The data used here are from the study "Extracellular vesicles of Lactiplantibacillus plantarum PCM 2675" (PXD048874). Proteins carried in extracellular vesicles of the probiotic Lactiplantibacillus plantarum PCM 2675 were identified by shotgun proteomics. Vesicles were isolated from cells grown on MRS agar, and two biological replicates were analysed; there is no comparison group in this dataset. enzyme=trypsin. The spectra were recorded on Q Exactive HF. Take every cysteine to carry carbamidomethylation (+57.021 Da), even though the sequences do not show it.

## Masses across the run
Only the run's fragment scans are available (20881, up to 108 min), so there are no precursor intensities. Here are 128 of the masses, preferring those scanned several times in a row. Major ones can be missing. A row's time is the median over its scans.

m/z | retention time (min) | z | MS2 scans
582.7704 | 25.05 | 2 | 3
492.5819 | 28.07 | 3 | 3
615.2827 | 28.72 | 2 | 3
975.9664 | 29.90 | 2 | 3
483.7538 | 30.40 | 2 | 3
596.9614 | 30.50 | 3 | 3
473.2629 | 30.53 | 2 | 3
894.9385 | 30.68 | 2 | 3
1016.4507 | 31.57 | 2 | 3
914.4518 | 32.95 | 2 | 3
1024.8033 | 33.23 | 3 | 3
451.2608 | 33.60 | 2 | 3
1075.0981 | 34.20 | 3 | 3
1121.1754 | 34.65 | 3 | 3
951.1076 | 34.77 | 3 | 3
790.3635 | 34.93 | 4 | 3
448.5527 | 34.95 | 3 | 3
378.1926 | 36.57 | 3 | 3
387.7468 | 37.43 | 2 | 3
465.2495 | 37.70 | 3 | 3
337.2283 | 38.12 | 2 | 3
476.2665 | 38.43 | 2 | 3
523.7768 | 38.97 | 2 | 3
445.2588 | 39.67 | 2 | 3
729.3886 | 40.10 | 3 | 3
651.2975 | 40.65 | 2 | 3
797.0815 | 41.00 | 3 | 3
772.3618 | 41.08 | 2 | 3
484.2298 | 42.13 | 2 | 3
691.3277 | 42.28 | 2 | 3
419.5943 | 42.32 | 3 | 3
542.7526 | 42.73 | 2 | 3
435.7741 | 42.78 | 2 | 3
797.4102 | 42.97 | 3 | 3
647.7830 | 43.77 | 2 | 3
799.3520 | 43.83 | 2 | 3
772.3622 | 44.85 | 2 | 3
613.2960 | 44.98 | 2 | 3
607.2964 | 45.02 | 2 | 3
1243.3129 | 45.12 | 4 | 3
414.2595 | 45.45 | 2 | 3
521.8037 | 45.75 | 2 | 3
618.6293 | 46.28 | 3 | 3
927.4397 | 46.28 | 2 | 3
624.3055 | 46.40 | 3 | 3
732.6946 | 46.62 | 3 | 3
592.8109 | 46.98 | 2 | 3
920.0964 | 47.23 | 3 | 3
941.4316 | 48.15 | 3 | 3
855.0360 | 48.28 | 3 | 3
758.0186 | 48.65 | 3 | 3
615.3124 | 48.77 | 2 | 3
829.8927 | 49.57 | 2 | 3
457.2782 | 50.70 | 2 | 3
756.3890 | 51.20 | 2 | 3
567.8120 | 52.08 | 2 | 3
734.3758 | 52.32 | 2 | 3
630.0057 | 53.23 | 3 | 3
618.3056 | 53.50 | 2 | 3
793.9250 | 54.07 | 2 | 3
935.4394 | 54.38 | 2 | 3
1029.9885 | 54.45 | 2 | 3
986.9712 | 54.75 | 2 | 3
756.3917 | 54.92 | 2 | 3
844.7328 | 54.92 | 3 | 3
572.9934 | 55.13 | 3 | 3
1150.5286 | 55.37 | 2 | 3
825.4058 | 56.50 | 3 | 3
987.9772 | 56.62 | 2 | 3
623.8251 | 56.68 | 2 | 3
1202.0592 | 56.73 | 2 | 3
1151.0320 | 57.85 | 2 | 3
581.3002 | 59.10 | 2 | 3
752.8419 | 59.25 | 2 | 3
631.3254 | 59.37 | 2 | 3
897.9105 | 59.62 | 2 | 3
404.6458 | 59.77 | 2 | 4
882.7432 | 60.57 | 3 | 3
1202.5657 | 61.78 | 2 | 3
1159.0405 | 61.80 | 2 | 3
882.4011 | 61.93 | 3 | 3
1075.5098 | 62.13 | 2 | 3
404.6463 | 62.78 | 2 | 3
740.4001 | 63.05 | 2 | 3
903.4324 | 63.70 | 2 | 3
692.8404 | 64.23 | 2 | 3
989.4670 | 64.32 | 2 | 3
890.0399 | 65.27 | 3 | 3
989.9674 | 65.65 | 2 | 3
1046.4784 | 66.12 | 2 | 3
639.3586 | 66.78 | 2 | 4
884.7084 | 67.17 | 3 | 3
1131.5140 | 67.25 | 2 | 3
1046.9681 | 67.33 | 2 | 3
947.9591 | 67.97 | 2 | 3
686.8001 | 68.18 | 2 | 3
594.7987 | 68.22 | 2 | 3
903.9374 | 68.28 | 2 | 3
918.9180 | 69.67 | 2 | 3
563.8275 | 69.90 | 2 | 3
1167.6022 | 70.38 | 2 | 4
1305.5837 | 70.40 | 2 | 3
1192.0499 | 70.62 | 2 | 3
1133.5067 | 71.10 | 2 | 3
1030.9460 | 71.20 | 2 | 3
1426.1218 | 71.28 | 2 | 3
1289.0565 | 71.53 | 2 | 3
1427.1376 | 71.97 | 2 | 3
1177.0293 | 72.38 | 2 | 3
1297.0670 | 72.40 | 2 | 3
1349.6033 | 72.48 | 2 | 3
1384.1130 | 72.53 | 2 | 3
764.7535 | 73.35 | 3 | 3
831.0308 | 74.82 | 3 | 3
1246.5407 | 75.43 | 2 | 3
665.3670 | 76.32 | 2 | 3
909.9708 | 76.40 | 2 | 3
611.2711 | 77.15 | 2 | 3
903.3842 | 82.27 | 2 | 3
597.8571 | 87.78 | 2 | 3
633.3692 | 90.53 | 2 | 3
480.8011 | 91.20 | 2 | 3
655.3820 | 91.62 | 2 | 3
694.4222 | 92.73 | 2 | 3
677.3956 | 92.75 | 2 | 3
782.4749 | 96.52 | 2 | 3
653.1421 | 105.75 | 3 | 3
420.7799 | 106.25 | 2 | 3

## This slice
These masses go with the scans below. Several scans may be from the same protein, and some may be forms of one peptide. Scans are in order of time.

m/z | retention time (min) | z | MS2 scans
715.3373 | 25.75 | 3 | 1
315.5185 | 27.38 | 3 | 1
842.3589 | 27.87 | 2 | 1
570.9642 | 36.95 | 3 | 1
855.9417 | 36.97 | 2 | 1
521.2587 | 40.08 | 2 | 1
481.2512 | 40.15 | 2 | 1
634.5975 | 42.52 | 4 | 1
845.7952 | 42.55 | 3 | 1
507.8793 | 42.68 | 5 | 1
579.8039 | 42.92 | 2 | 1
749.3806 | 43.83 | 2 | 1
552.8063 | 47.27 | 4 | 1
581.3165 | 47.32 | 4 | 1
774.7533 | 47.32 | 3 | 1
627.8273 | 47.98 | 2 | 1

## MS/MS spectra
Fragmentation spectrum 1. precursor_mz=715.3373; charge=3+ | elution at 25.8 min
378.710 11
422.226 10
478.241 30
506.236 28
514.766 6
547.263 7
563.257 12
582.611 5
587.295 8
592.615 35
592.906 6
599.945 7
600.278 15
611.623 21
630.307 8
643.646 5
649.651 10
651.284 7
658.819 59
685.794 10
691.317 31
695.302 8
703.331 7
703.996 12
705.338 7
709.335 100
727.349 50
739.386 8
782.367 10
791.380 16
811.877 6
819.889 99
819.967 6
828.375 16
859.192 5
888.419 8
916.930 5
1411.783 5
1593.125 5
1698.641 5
Peak labels: 378.710 y(7)^2+, 422.226 y(8)^2+, 514.766 y(10)^2+, 630.307 y(13)^2+, 658.819 y(14)^2+, 727.349 y(15)^2+, 791.380 y(16)^2+, 819.889 y(17)^2+, 888.419 y(18)^2+, 916.930 y(19)^2+, 611.623 y(19)^3+, 506.236 b(5), 563.257 b(6), 691.317 b(7), 828.375 b(8), 651.284 b(14)^2+, 739.386 y(7)-NH3, 782.367 y(16)-H2O^2+, 685.794 b(15)-H2O^2+, 478.241 a(5), 709.335 precursor-H2O^3+
Putative peptide: [Gln->pyro-Glu]-QSLGHGQHGSGSGQSPSPSRGR (confidence 0.90)
Protein: Hornerin (HRNR, Q86YZ3, Homo sapiens), a common contaminant

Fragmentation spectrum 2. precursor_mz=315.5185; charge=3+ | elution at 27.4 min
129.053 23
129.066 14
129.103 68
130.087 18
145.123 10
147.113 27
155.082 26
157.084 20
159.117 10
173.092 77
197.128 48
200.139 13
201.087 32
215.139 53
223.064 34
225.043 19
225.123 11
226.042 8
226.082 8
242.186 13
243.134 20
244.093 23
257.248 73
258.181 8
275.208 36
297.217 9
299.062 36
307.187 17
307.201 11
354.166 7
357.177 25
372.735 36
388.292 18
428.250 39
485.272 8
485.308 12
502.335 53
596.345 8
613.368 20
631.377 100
Peak labels: 147.113 y(1), 275.208 y(2), 388.292 y(3), 502.335 y(4), 631.377 y(5), 372.735 y(6)^2+, 201.087 b(2), 129.103 y(1)-H2O, 130.087 y(1)-NH3, 258.181 y(2)-NH3, 485.308 y(4)-NH3, 613.368 y(5)-H2O, 307.187 y(5)-H2O^2+, 428.250 y(7)-H2O^2+, 173.092 a(2), 215.139 EI-CO internal, 225.123 EI-H2O internal, 226.082 EN-H2O internal, 242.186 IK internal, 243.134 EI internal, 244.093 EN internal, 357.177 IEN internal, 485.272 ENIK internal
Putative peptide: AEIENIKK (confidence 0.99)

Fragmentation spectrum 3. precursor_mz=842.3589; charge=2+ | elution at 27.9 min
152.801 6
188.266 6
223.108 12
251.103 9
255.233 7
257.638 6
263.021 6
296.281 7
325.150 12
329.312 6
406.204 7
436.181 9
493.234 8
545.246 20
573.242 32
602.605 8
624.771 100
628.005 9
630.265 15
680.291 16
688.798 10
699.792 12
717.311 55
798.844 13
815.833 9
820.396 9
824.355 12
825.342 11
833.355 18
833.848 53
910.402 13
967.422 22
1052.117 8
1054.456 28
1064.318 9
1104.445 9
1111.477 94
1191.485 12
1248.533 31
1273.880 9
Peak labels: 406.204 y(4), 493.234 y(5), 910.402 y(9), 967.422 y(10), 1054.456 y(11), 1111.477 y(12), 1248.533 y(13), 624.771 y(13)^2+, 688.798 y(14)^2+, 717.311 y(15)^2+, 798.844 y(16)^2+, 251.103 b(2), 436.181 b(4), 573.242 b(5), 630.265 b(6), 1104.445 b(11), 1191.485 b(12), 680.291 y(14)-NH3^2+, 223.108 a(2), 545.246 a(5), 833.355 precursor-H2O^2+, 833.848 precursor-NH3^2+
Putative peptide: SYGQHGSGSGWSSSSGR (confidence 0.99)
Protein: Hornerin (HRNR, Q86YZ3, Homo sapiens), a common contaminant

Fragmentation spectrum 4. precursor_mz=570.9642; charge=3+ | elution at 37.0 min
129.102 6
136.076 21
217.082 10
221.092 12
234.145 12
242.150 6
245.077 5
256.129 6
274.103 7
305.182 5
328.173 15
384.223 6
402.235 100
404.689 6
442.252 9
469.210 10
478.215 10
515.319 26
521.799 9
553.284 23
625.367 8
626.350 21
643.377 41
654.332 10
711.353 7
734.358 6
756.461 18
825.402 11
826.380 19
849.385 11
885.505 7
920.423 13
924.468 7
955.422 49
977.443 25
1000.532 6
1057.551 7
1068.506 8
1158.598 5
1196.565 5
Peak labels: 234.145 y(2), 305.182 y(3), 402.235 y(4), 515.319 y(5), 643.377 y(6), 756.461 y(7), 885.505 y(8), 1000.532 y(9), 1057.551 y(10), 1158.598 y(11), 328.173 b(3), 553.284 b(5), 654.332 b(6), 711.353 b(7), 826.380 b(8), 955.422 b(9), 478.215 b(9)^2+, 1068.506 b(10), 1196.565 b(11), 129.102 y(1)-H2O, 384.223 y(4)-H2O, 625.367 y(6)-H2O, 626.350 y(6)-NH3, 404.689 b(8)-H2O^2+, 469.210 b(9)-H2O^2+, 217.082 DE-CO internal, 242.150 IQ internal, 245.077 DE internal, 256.129 PAS internal, 274.103 TGD internal
Putative peptide: GRNPQTGDEIQIPASK (confidence 0.99)
Protein: DNA-binding protein HU (JH395_07365, A0A0G9FB10, Lactiplantibacillus plantarum)

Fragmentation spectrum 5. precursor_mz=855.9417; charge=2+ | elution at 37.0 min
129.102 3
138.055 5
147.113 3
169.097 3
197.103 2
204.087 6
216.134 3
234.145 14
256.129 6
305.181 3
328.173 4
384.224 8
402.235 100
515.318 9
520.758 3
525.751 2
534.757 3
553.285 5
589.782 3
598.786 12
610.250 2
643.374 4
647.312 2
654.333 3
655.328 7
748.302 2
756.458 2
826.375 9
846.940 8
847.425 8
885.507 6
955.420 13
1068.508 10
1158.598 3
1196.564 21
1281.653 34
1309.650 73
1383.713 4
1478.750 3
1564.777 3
The same neutral mass as scan 4, at another charge and at about the same time. Shared peaks include scan 4's y(2), y(3), y(4), y(5), y(6), y(7), y(8) and y(11).
Peak labels: 147.113 y(1), 234.145 y(2), 305.181 y(3), 402.235 y(4), 515.318 y(5), 643.374 y(6), 756.458 y(7), 885.507 y(8), 1158.598 y(11), 1383.713 y(13), 328.173 b(3), 553.285 b(5), 654.333 b(6), 826.375 b(8), 955.420 b(9), 1068.508 b(10), 534.757 b(10)^2+, 1196.564 b(11), 598.786 b(11)^2+, 1309.650 b(12), 655.328 b(12)^2+, 1564.777 b(15), 129.102 y(1)-H2O, 216.134 y(2)-H2O, 384.224 y(4)-H2O, 197.103 b(2)-NH3, 525.751 b(10)-H2O^2+, 589.782 b(11)-H2O^2+, 1281.653 a(12), 846.940 precursor-H2O^2+, 847.425 precursor-NH3^2+, 169.097 PA internal, 256.129 PAS internal
Putative peptide: GRNPQTGDEIQIPASK (confidence 0.99)
Protein: DNA-binding protein HU (JH395_07365, A0A0G9FB10, Lactiplantibacillus plantarum)

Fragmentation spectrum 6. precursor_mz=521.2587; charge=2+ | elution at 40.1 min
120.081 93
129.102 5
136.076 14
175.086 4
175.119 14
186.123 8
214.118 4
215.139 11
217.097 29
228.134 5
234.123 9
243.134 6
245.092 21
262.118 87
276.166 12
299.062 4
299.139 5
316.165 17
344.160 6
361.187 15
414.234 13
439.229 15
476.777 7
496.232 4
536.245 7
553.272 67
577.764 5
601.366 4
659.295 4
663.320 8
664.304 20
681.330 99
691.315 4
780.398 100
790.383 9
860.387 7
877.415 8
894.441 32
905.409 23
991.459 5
Peak labels: 175.119 y(1), 276.166 y(2), 439.229 y(3), 553.272 y(4), 681.330 y(5), 780.398 y(6), 894.441 y(7), 262.118 b(2), 361.187 b(3), 536.245 y(4)-NH3, 663.320 y(5)-H2O, 664.304 y(5)-NH3, 877.415 y(7)-NH3, 245.092 b(2)-NH3, 344.160 b(3)-NH3, 234.123 a(2), 186.123 NV-CO internal, 214.118 NV internal, 228.134 VQ internal, 120.081 Imm-F, 136.076 Imm-Y
Putative peptide: FNVQNYTR (confidence 0.99)
Protein: Small ribosomal subunit protein uS14B (rpsZ, Q88XX3, Lactiplantibacillus plantarum)

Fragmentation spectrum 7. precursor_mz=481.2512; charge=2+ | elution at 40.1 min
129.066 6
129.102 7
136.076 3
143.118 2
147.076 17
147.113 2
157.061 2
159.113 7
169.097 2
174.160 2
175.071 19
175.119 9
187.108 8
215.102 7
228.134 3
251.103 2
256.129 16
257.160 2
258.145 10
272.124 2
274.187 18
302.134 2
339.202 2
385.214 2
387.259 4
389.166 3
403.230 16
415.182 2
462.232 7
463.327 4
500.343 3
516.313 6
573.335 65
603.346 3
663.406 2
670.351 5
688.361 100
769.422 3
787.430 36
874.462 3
Peak labels: 175.119 y(1), 274.187 y(2), 403.230 y(3), 516.313 y(4), 573.335 y(5), 688.361 y(6), 787.430 y(7), 874.462 y(8), 175.071 b(2), 389.166 b(4), 257.160 y(2)-NH3, 670.351 y(6)-H2O, 769.422 y(7)-H2O, 157.061 b(2)-H2O, 256.129 b(3)-H2O, 147.076 a(2), 159.113 SV-CO internal, 169.097 SV-H2O internal, 187.108 SV internal, 215.102 VD internal, 272.124 VDG internal, 302.134 SVD internal, 415.182 DGIE internal
Putative peptide: SSVDGIEVR (confidence 0.99)
Protein: M15 family metallopeptidase (JH395_11040, A0AAX1K6D5, Lactiplantibacillus plantarum)

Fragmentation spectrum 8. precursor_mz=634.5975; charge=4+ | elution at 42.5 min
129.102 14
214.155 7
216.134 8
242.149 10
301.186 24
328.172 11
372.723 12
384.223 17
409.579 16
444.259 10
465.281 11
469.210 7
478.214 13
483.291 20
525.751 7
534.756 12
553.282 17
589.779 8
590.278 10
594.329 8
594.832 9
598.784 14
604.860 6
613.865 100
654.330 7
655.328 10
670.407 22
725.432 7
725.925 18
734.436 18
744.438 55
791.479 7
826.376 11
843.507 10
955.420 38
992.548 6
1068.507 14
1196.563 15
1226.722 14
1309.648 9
Relative to scan 4, this peptide measures about 824.49 Da heavier. The peaks in common include scan 4's b(3), b(5), b(6), b(8), b(9), b(9)^2+, b(10) and b(11). Moved by the same mass: that scan's y(4) to 1226.722 (y(12) here).
Peak labels: 301.186 y(3), 744.438 y(7), 372.723 y(7)^2+, 843.507 y(8), 1226.722 y(12), 613.865 y(12)^2+, 409.579 y(12)^3+, 670.407 y(13)^2+, 734.436 y(14)^2+, 328.172 b(3), 553.282 b(5), 654.330 b(6), 826.376 b(8), 955.420 b(9), 478.214 b(9)^2+, 1068.507 b(10), 534.756 b(10)^2+, 1196.563 b(11), 598.784 b(11)^2+, 1309.648 b(12), 655.328 b(12)^2+, 129.102 y(1)-H2O, 604.860 y(12)-H2O^2+, 725.432 y(14)-H2O^2+, 725.925 y(14)-NH3^2+, 469.210 b(9)-H2O^2+, 525.751 b(10)-H2O^2+, 589.779 b(11)-H2O^2+, 590.278 b(11)-NH3^2+, 214.155 IQ-CO internal, 216.134 SK internal, 242.149 IQ internal, 384.223 PASK internal, 444.259 PAFK internal, 483.291 PASKV internal
Putative peptide: GRNPQTGDEIQIPASKVPAFKPGK (confidence 0.90)
Protein: DNA-binding protein HU (JH395_07365, A0A0G9FB10, Lactiplantibacillus plantarum)

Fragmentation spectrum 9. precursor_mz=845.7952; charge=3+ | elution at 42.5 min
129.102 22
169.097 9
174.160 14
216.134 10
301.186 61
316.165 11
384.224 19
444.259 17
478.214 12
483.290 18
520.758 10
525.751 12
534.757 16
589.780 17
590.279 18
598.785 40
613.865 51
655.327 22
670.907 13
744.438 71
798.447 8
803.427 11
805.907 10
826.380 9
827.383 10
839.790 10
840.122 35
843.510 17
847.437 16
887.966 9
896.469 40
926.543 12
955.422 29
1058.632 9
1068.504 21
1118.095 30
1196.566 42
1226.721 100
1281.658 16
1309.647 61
Same neutral mass as scan 8, at another charge and at about the same time. Shared peaks include that scan's b(11)^2+, b(12), b(12)^2+, y(3), y(7), y(8), y(12) and y(12)^2+.
Peak labels: 301.186 y(3), 744.438 y(7), 843.510 y(8), 1058.632 y(10), 1226.721 y(12), 613.865 y(12)^2+, 826.380 b(8), 955.422 b(9), 478.214 b(9)^2+, 1068.504 b(10), 534.757 b(10)^2+, 1196.566 b(11), 598.785 b(11)^2+, 1309.647 b(12), 655.327 b(12)^2+, 896.469 b(17)^2+, 1118.095 b(21)^2+, 129.102 y(1)-H2O, 525.751 b(10)-H2O^2+, 589.780 b(11)-H2O^2+, 1281.658 a(12), 839.790 precursor-H2O^3+, 840.122 precursor-NH3^3+, 169.097 PA internal, 216.134 SK internal, 316.165 PAF internal, 384.224 PASK internal, 444.259 PAFK internal, 483.290 PASKV internal, 590.279 b(11)-H2O^2+ isotope
Putative peptide: GRNPQTGDEIQIPASKVPAFKPGK (confidence 0.90)
Protein: DNA-binding protein HU (JH395_07365, A0A0G9FB10, Lactiplantibacillus plantarum)

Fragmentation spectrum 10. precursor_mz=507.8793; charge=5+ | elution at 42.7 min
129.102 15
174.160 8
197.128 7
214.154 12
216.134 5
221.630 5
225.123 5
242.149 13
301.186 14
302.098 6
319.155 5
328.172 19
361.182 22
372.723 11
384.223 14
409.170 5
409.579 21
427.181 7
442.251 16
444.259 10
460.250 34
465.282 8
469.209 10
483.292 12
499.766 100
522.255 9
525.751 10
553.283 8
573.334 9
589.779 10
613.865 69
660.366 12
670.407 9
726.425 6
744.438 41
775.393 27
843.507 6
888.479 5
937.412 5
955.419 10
Same neutral mass as scan 8, at another charge and at about the same time. The peaks in common include that scan's b(9), y(3), y(7), y(7)^2+, y(8), y(12)^2+, y(12)^3+ and y(13)^2+.
Peak labels: 301.186 y(3), 744.438 y(7), 372.723 y(7)^2+, 843.507 y(8), 613.865 y(12)^2+, 409.579 y(12)^3+, 670.407 y(13)^2+, 328.172 b(3), 553.283 b(5), 955.419 b(9), 129.102 y(1)-H2O, 319.155 b(6)-NH3^2+, 937.412 b(9)-H2O, 469.209 b(9)-H2O^2+, 525.751 b(10)-H2O^2+, 589.779 b(11)-H2O^2+, 197.128 VP internal, 216.134 SK internal, 302.098 GDE internal, 384.223 PASK internal, 444.259 PAFK internal, 483.292 PASKV internal
Putative peptide: GRNPQTGDEIQIPASKVPAFKPGK (confidence 0.90)
Protein: DNA-binding protein HU (JH395_07365, A0A0G9FB10, Lactiplantibacillus plantarum)
Probably co-isolated: QLDSIVGER [z=2] - 242.149 b(2), 361.182 y(3), 460.250 y(4), 573.334 y(5), 660.366 y(6), 775.393 y(7), 888.479 y(8)

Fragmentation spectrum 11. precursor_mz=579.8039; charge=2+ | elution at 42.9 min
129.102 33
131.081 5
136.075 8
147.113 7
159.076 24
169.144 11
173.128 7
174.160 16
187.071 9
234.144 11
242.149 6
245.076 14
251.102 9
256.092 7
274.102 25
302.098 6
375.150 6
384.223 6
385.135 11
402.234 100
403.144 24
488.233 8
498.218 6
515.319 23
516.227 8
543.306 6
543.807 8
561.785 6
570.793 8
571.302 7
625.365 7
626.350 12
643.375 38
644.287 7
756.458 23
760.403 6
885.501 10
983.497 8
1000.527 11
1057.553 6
Compared with scan 5, this peptide measures about 552.28 Da lighter. The peaks in common include that scan's y(1), y(2), y(4), y(5), y(6), y(7) and y(8). Moved by the same mass: scan 5's b(8) to 274.102 (b(3) here), b(9) to 403.144 (b(4) here), b(10) to 516.227 (b(5) here), b(11) to 644.287 (b(6) here).
Peak labels: 147.113 y(1), 234.144 y(2), 402.234 y(4), 515.319 y(5), 643.375 y(6), 756.458 y(7), 885.501 y(8), 1000.527 y(9), 1057.553 y(10), 159.076 b(2), 274.102 b(3), 403.144 b(4), 516.227 b(5), 644.287 b(6), 129.102 y(1)-H2O, 384.223 y(4)-H2O, 625.365 y(6)-H2O, 626.350 y(6)-NH3, 983.497 y(9)-NH3, 256.092 b(3)-H2O, 385.135 b(4)-H2O, 498.218 b(5)-H2O, 131.081 a(2), 375.150 a(4), 488.233 a(5), 570.793 precursor-H2O^2+, 242.149 IQ internal, 245.076 DE internal, 302.098 GDE internal
Putative peptide: TGDEIQIPASK (confidence 0.99)
Protein: DNA-binding protein HU (JH395_07365, A0A0G9FB10, Lactiplantibacillus plantarum)

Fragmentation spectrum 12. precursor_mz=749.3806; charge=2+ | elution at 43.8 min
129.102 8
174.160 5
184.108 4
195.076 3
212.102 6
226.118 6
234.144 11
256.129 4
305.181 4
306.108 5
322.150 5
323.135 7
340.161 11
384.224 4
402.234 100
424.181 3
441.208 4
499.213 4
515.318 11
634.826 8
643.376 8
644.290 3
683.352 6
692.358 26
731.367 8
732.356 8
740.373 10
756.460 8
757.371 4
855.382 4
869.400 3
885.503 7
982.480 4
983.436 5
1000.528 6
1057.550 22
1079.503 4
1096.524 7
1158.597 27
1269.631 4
Compared with scan 5, the neutral mass is about 213.12 Da lighter. The peaks in common include scan 5's y(2), y(3), y(4), y(5), y(6), y(7), y(8) and y(11). Moved by the same mass: that scan's b(5) to 340.161 (b(3) here), b(6) to 441.208 (b(4) here), b(10) to 855.382 (b(8) here), b(11) to 983.436 (b(9) here), b(12) to 1096.524 (b(10) here).
Peak labels: 234.144 y(2), 305.181 y(3), 402.234 y(4), 515.318 y(5), 643.376 y(6), 756.460 y(7), 885.503 y(8), 1000.528 y(9), 1057.550 y(10), 1158.597 y(11), 692.358 y(13)^2+, 212.102 b(2), 340.161 b(3), 441.208 b(4), 855.382 b(8), 983.436 b(9), 1096.524 b(10), 129.102 y(1)-H2O, 384.224 y(4)-H2O, 1269.631 y(12)-NH3, 634.826 y(12)-H2O^2+, 683.352 y(13)-H2O^2+, 195.076 b(2)-NH3, 322.150 b(3)-H2O, 323.135 b(3)-NH3, 424.181 b(4)-NH3, 1079.503 b(10)-NH3, 184.108 a(2), 740.373 precursor-H2O^2+, 226.118 PQ internal, 256.129 PAS internal, 499.213 PQTGD internal
Putative peptide: NPQTGDEIQIPASK (confidence 0.99)
Protein: DNA-binding protein HU (JH395_07365, A0A0G9FB10, Lactiplantibacillus plantarum)

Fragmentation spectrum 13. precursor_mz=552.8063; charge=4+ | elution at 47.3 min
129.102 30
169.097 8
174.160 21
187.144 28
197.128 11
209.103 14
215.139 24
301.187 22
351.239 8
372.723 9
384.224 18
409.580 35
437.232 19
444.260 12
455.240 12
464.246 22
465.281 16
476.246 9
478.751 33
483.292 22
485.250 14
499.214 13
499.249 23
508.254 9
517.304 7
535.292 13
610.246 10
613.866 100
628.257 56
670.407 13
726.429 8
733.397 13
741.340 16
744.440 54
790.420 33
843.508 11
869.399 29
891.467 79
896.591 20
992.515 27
Relative to scan 10, this peptide measures about 327.16 Da lighter. The peaks in common include that scan's y(3), y(7), y(7)^2+, y(8), y(12)^2+, y(12)^3+ and y(13)^2+. Moved by the same mass: scan 10's b(9) to 628.257 (b(6) here).
Peak labels: 301.187 y(3), 744.440 y(7), 372.723 y(7)^2+, 843.508 y(8), 613.866 y(12)^2+, 409.580 y(12)^3+, 670.407 y(13)^2+, 499.214 b(5), 628.257 b(6), 741.340 b(7), 869.399 b(8), 129.102 y(1)-H2O, 610.246 b(6)-H2O, 384.224 PASK internal, 444.260 PAFK internal, 483.292 PASKV internal
Putative peptide: PQTGDEIQIPASKVPAFKPGK (confidence 0.90)
Protein: DNA-binding protein HU (JH395_07365, A0A0G9FB10, Lactiplantibacillus plantarum)

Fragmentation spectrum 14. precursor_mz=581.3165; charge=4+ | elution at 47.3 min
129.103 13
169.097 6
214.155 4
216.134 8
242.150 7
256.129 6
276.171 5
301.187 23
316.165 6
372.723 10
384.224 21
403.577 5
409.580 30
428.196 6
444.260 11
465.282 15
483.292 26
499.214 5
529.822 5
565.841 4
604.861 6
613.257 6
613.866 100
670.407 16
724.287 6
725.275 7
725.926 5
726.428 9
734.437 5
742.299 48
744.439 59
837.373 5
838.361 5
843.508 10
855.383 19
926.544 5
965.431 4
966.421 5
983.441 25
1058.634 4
Compared with scan 13, the neutral mass is about 114.04 Da heavier. Recurring here: that scan's y(3), y(7), y(7)^2+, y(8), y(12)^2+, y(12)^3+ and y(13)^2+. Shifted by that mass: scan 13's b(5) to 613.257 (b(6) here), b(6) to 742.299 (b(7) here), b(7) to 855.383 (b(8) here), b(8) to 983.441 (b(9) here).
Peak labels: 301.187 y(3), 744.439 y(7), 372.723 y(7)^2+, 843.508 y(8), 1058.634 y(10), 529.822 y(10)^2+, 613.866 y(12)^2+, 409.580 y(12)^3+, 670.407 y(13)^2+, 734.437 y(14)^2+, 613.257 b(6), 742.299 b(7), 855.383 b(8), 983.441 b(9), 129.103 y(1)-H2O, 604.861 y(12)-H2O^2+, 725.926 y(14)-NH3^2+, 724.287 b(7)-H2O, 725.275 b(7)-NH3, 837.373 b(8)-H2O, 838.361 b(8)-NH3, 965.431 b(9)-H2O, 966.421 b(9)-NH3, 169.097 PA internal, 214.155 IQ-CO internal, 216.134 SK internal, 242.150 IQ internal, 256.129 PAS internal, 276.171 FK internal, 316.165 PAF internal, 384.224 PASK internal, 444.260 PAFK internal, 483.292 PASKV internal, 499.214 PQTGD internal
Putative peptide: NPQTGDEIQIPASKVPAFKPGK (confidence 0.85)
Protein: DNA-binding protein HU (JH395_07365, A0A0G9FB10, Lactiplantibacillus plantarum)

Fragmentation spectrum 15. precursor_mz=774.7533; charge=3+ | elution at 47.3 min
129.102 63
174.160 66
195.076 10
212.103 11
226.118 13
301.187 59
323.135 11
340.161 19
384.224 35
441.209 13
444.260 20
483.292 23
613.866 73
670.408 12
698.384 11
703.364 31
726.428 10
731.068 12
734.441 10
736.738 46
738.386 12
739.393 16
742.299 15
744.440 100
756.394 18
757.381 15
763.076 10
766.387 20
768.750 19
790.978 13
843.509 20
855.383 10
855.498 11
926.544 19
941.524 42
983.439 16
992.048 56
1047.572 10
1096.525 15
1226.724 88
The same neutral mass as scan 14, at another charge and at about the same time. Shared peaks include scan 14's b(8), b(9), y(3), y(7), y(8), y(12)^2+, y(13)^2+ and y(14)^2+.
Peak labels: 301.187 y(3), 744.440 y(7), 843.509 y(8), 1226.724 y(12), 613.866 y(12)^2+, 670.408 y(13)^2+, 734.441 y(14)^2+, 790.978 y(15)^2+, 855.498 y(16)^2+, 941.524 y(18)^2+, 992.048 y(19)^2+, 736.738 y(21)^3+, 212.103 b(2), 340.161 b(3), 441.209 b(4), 742.299 b(7), 855.383 b(8), 983.439 b(9), 1096.525 b(10), 129.102 y(1)-H2O, 1047.572 y(20)-NH3^2+, 195.076 b(2)-NH3, 323.135 b(3)-NH3, 768.750 precursor-H2O^3+, 226.118 PQ internal, 384.224 PASK internal, 444.260 PAFK internal, 483.292 PASKV internal
Putative peptide: NPQTGDEIQIPASKVPAFKPGK (confidence 0.99)
Protein: DNA-binding protein HU (JH395_07365, A0A0G9FB10, Lactiplantibacillus plantarum)

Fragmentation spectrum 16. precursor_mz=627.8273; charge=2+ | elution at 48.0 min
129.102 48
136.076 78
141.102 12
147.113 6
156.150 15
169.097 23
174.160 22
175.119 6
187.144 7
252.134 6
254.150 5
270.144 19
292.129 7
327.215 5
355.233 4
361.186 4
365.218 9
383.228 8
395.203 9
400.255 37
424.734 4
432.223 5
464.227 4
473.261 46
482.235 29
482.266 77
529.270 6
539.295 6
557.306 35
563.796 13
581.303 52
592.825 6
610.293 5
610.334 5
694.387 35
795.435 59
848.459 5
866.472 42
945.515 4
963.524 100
Peak labels: 175.119 y(1), 395.203 y(3), 482.235 y(4), 581.303 y(5), 694.387 y(6), 795.435 y(7), 866.472 y(8), 963.524 y(9), 482.266 y(9)^2+, 563.796 y(10)^2+, 292.129 b(3), 464.227 y(4)-H2O, 848.459 y(8)-H2O, 424.734 y(8)-H2O^2+, 945.515 y(9)-H2O, 473.261 y(9)-H2O^2+, 141.102 PA-CO internal, 169.097 PA internal, 252.134 PAT-H2O internal, 270.144 PAT internal, 383.228 PATI internal, 136.076 Imm-Y
Putative peptide: AGYPATIVSGYR (confidence 0.99)
Protein: M15 family metallopeptidase (JH395_11040, A0AAX1K6D5, Lactiplantibacillus plantarum)

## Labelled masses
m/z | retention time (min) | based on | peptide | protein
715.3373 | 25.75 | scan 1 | [Gln->pyro-Glu]-QSLGHGQHGSGSGQSPSPSRGR | HRNR of Homo sapiens, a contaminant
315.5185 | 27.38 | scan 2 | AEIENIKK | -
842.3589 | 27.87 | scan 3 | SYGQHGSGSGWSSSSGR | HRNR of Homo sapiens, a contaminant
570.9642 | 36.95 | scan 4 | GRNPQTGDEIQIPASK | DNA-binding protein HU (A0A0G9FB10)
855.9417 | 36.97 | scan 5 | GRNPQTGDEIQIPASK | DNA-binding protein HU (A0A0G9FB10)
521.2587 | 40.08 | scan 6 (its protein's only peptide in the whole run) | FNVQNYTR | rpsZ (rests on one peptide)
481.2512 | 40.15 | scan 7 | SSVDGIEVR | M15 family metallopeptidase (A0AAX1K6D5)
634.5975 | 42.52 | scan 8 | GRNPQTGDEIQIPASKVPAFKPGK | DNA-binding protein HU (A0A0G9FB10)
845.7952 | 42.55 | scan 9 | GRNPQTGDEIQIPASKVPAFKPGK | DNA-binding protein HU (A0A0G9FB10)
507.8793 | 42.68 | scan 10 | GRNPQTGDEIQIPASKVPAFKPGK | DNA-binding protein HU (A0A0G9FB10)
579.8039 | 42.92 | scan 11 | TGDEIQIPASK | DNA-binding protein HU (A0A0G9FB10)
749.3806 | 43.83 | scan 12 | NPQTGDEIQIPASK | DNA-binding protein HU (A0A0G9FB10)
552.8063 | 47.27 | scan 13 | PQTGDEIQIPASKVPAFKPGK | DNA-binding protein HU (A0A0G9FB10)
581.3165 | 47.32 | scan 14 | NPQTGDEIQIPASKVPAFKPGK | DNA-binding protein HU (A0A0G9FB10)
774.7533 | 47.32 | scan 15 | NPQTGDEIQIPASKVPAFKPGK | DNA-binding protein HU (A0A0G9FB10)
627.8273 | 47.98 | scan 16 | AGYPATIVSGYR | M15 family metallopeptidase (A0AAX1K6D5)

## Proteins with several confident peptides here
- Scans 1 and 3: 2 peptides of Hornerin (HRNR, Q86YZ3, Homo sapiens), a common contaminant. These scans cover residues 992-1013 and 1374-1390 of its 2850 residues.
- Scans 4, 5, 8, 9, 10, 11, 12, 13, 14 and 15: 6 peptides of DNA-binding protein HU (JH395_07365, A0A0G9FB10, Lactiplantibacillus plantarum). These scans cover residues 61-84 of its 91 residues.
- Scans 7 and 16: 2 peptides of M15 family metallopeptidase (JH395_11040, A0AAX1K6D5, Lactiplantibacillus plantarum). These scans cover residues 82-90 and 107-118 of its 257 residues.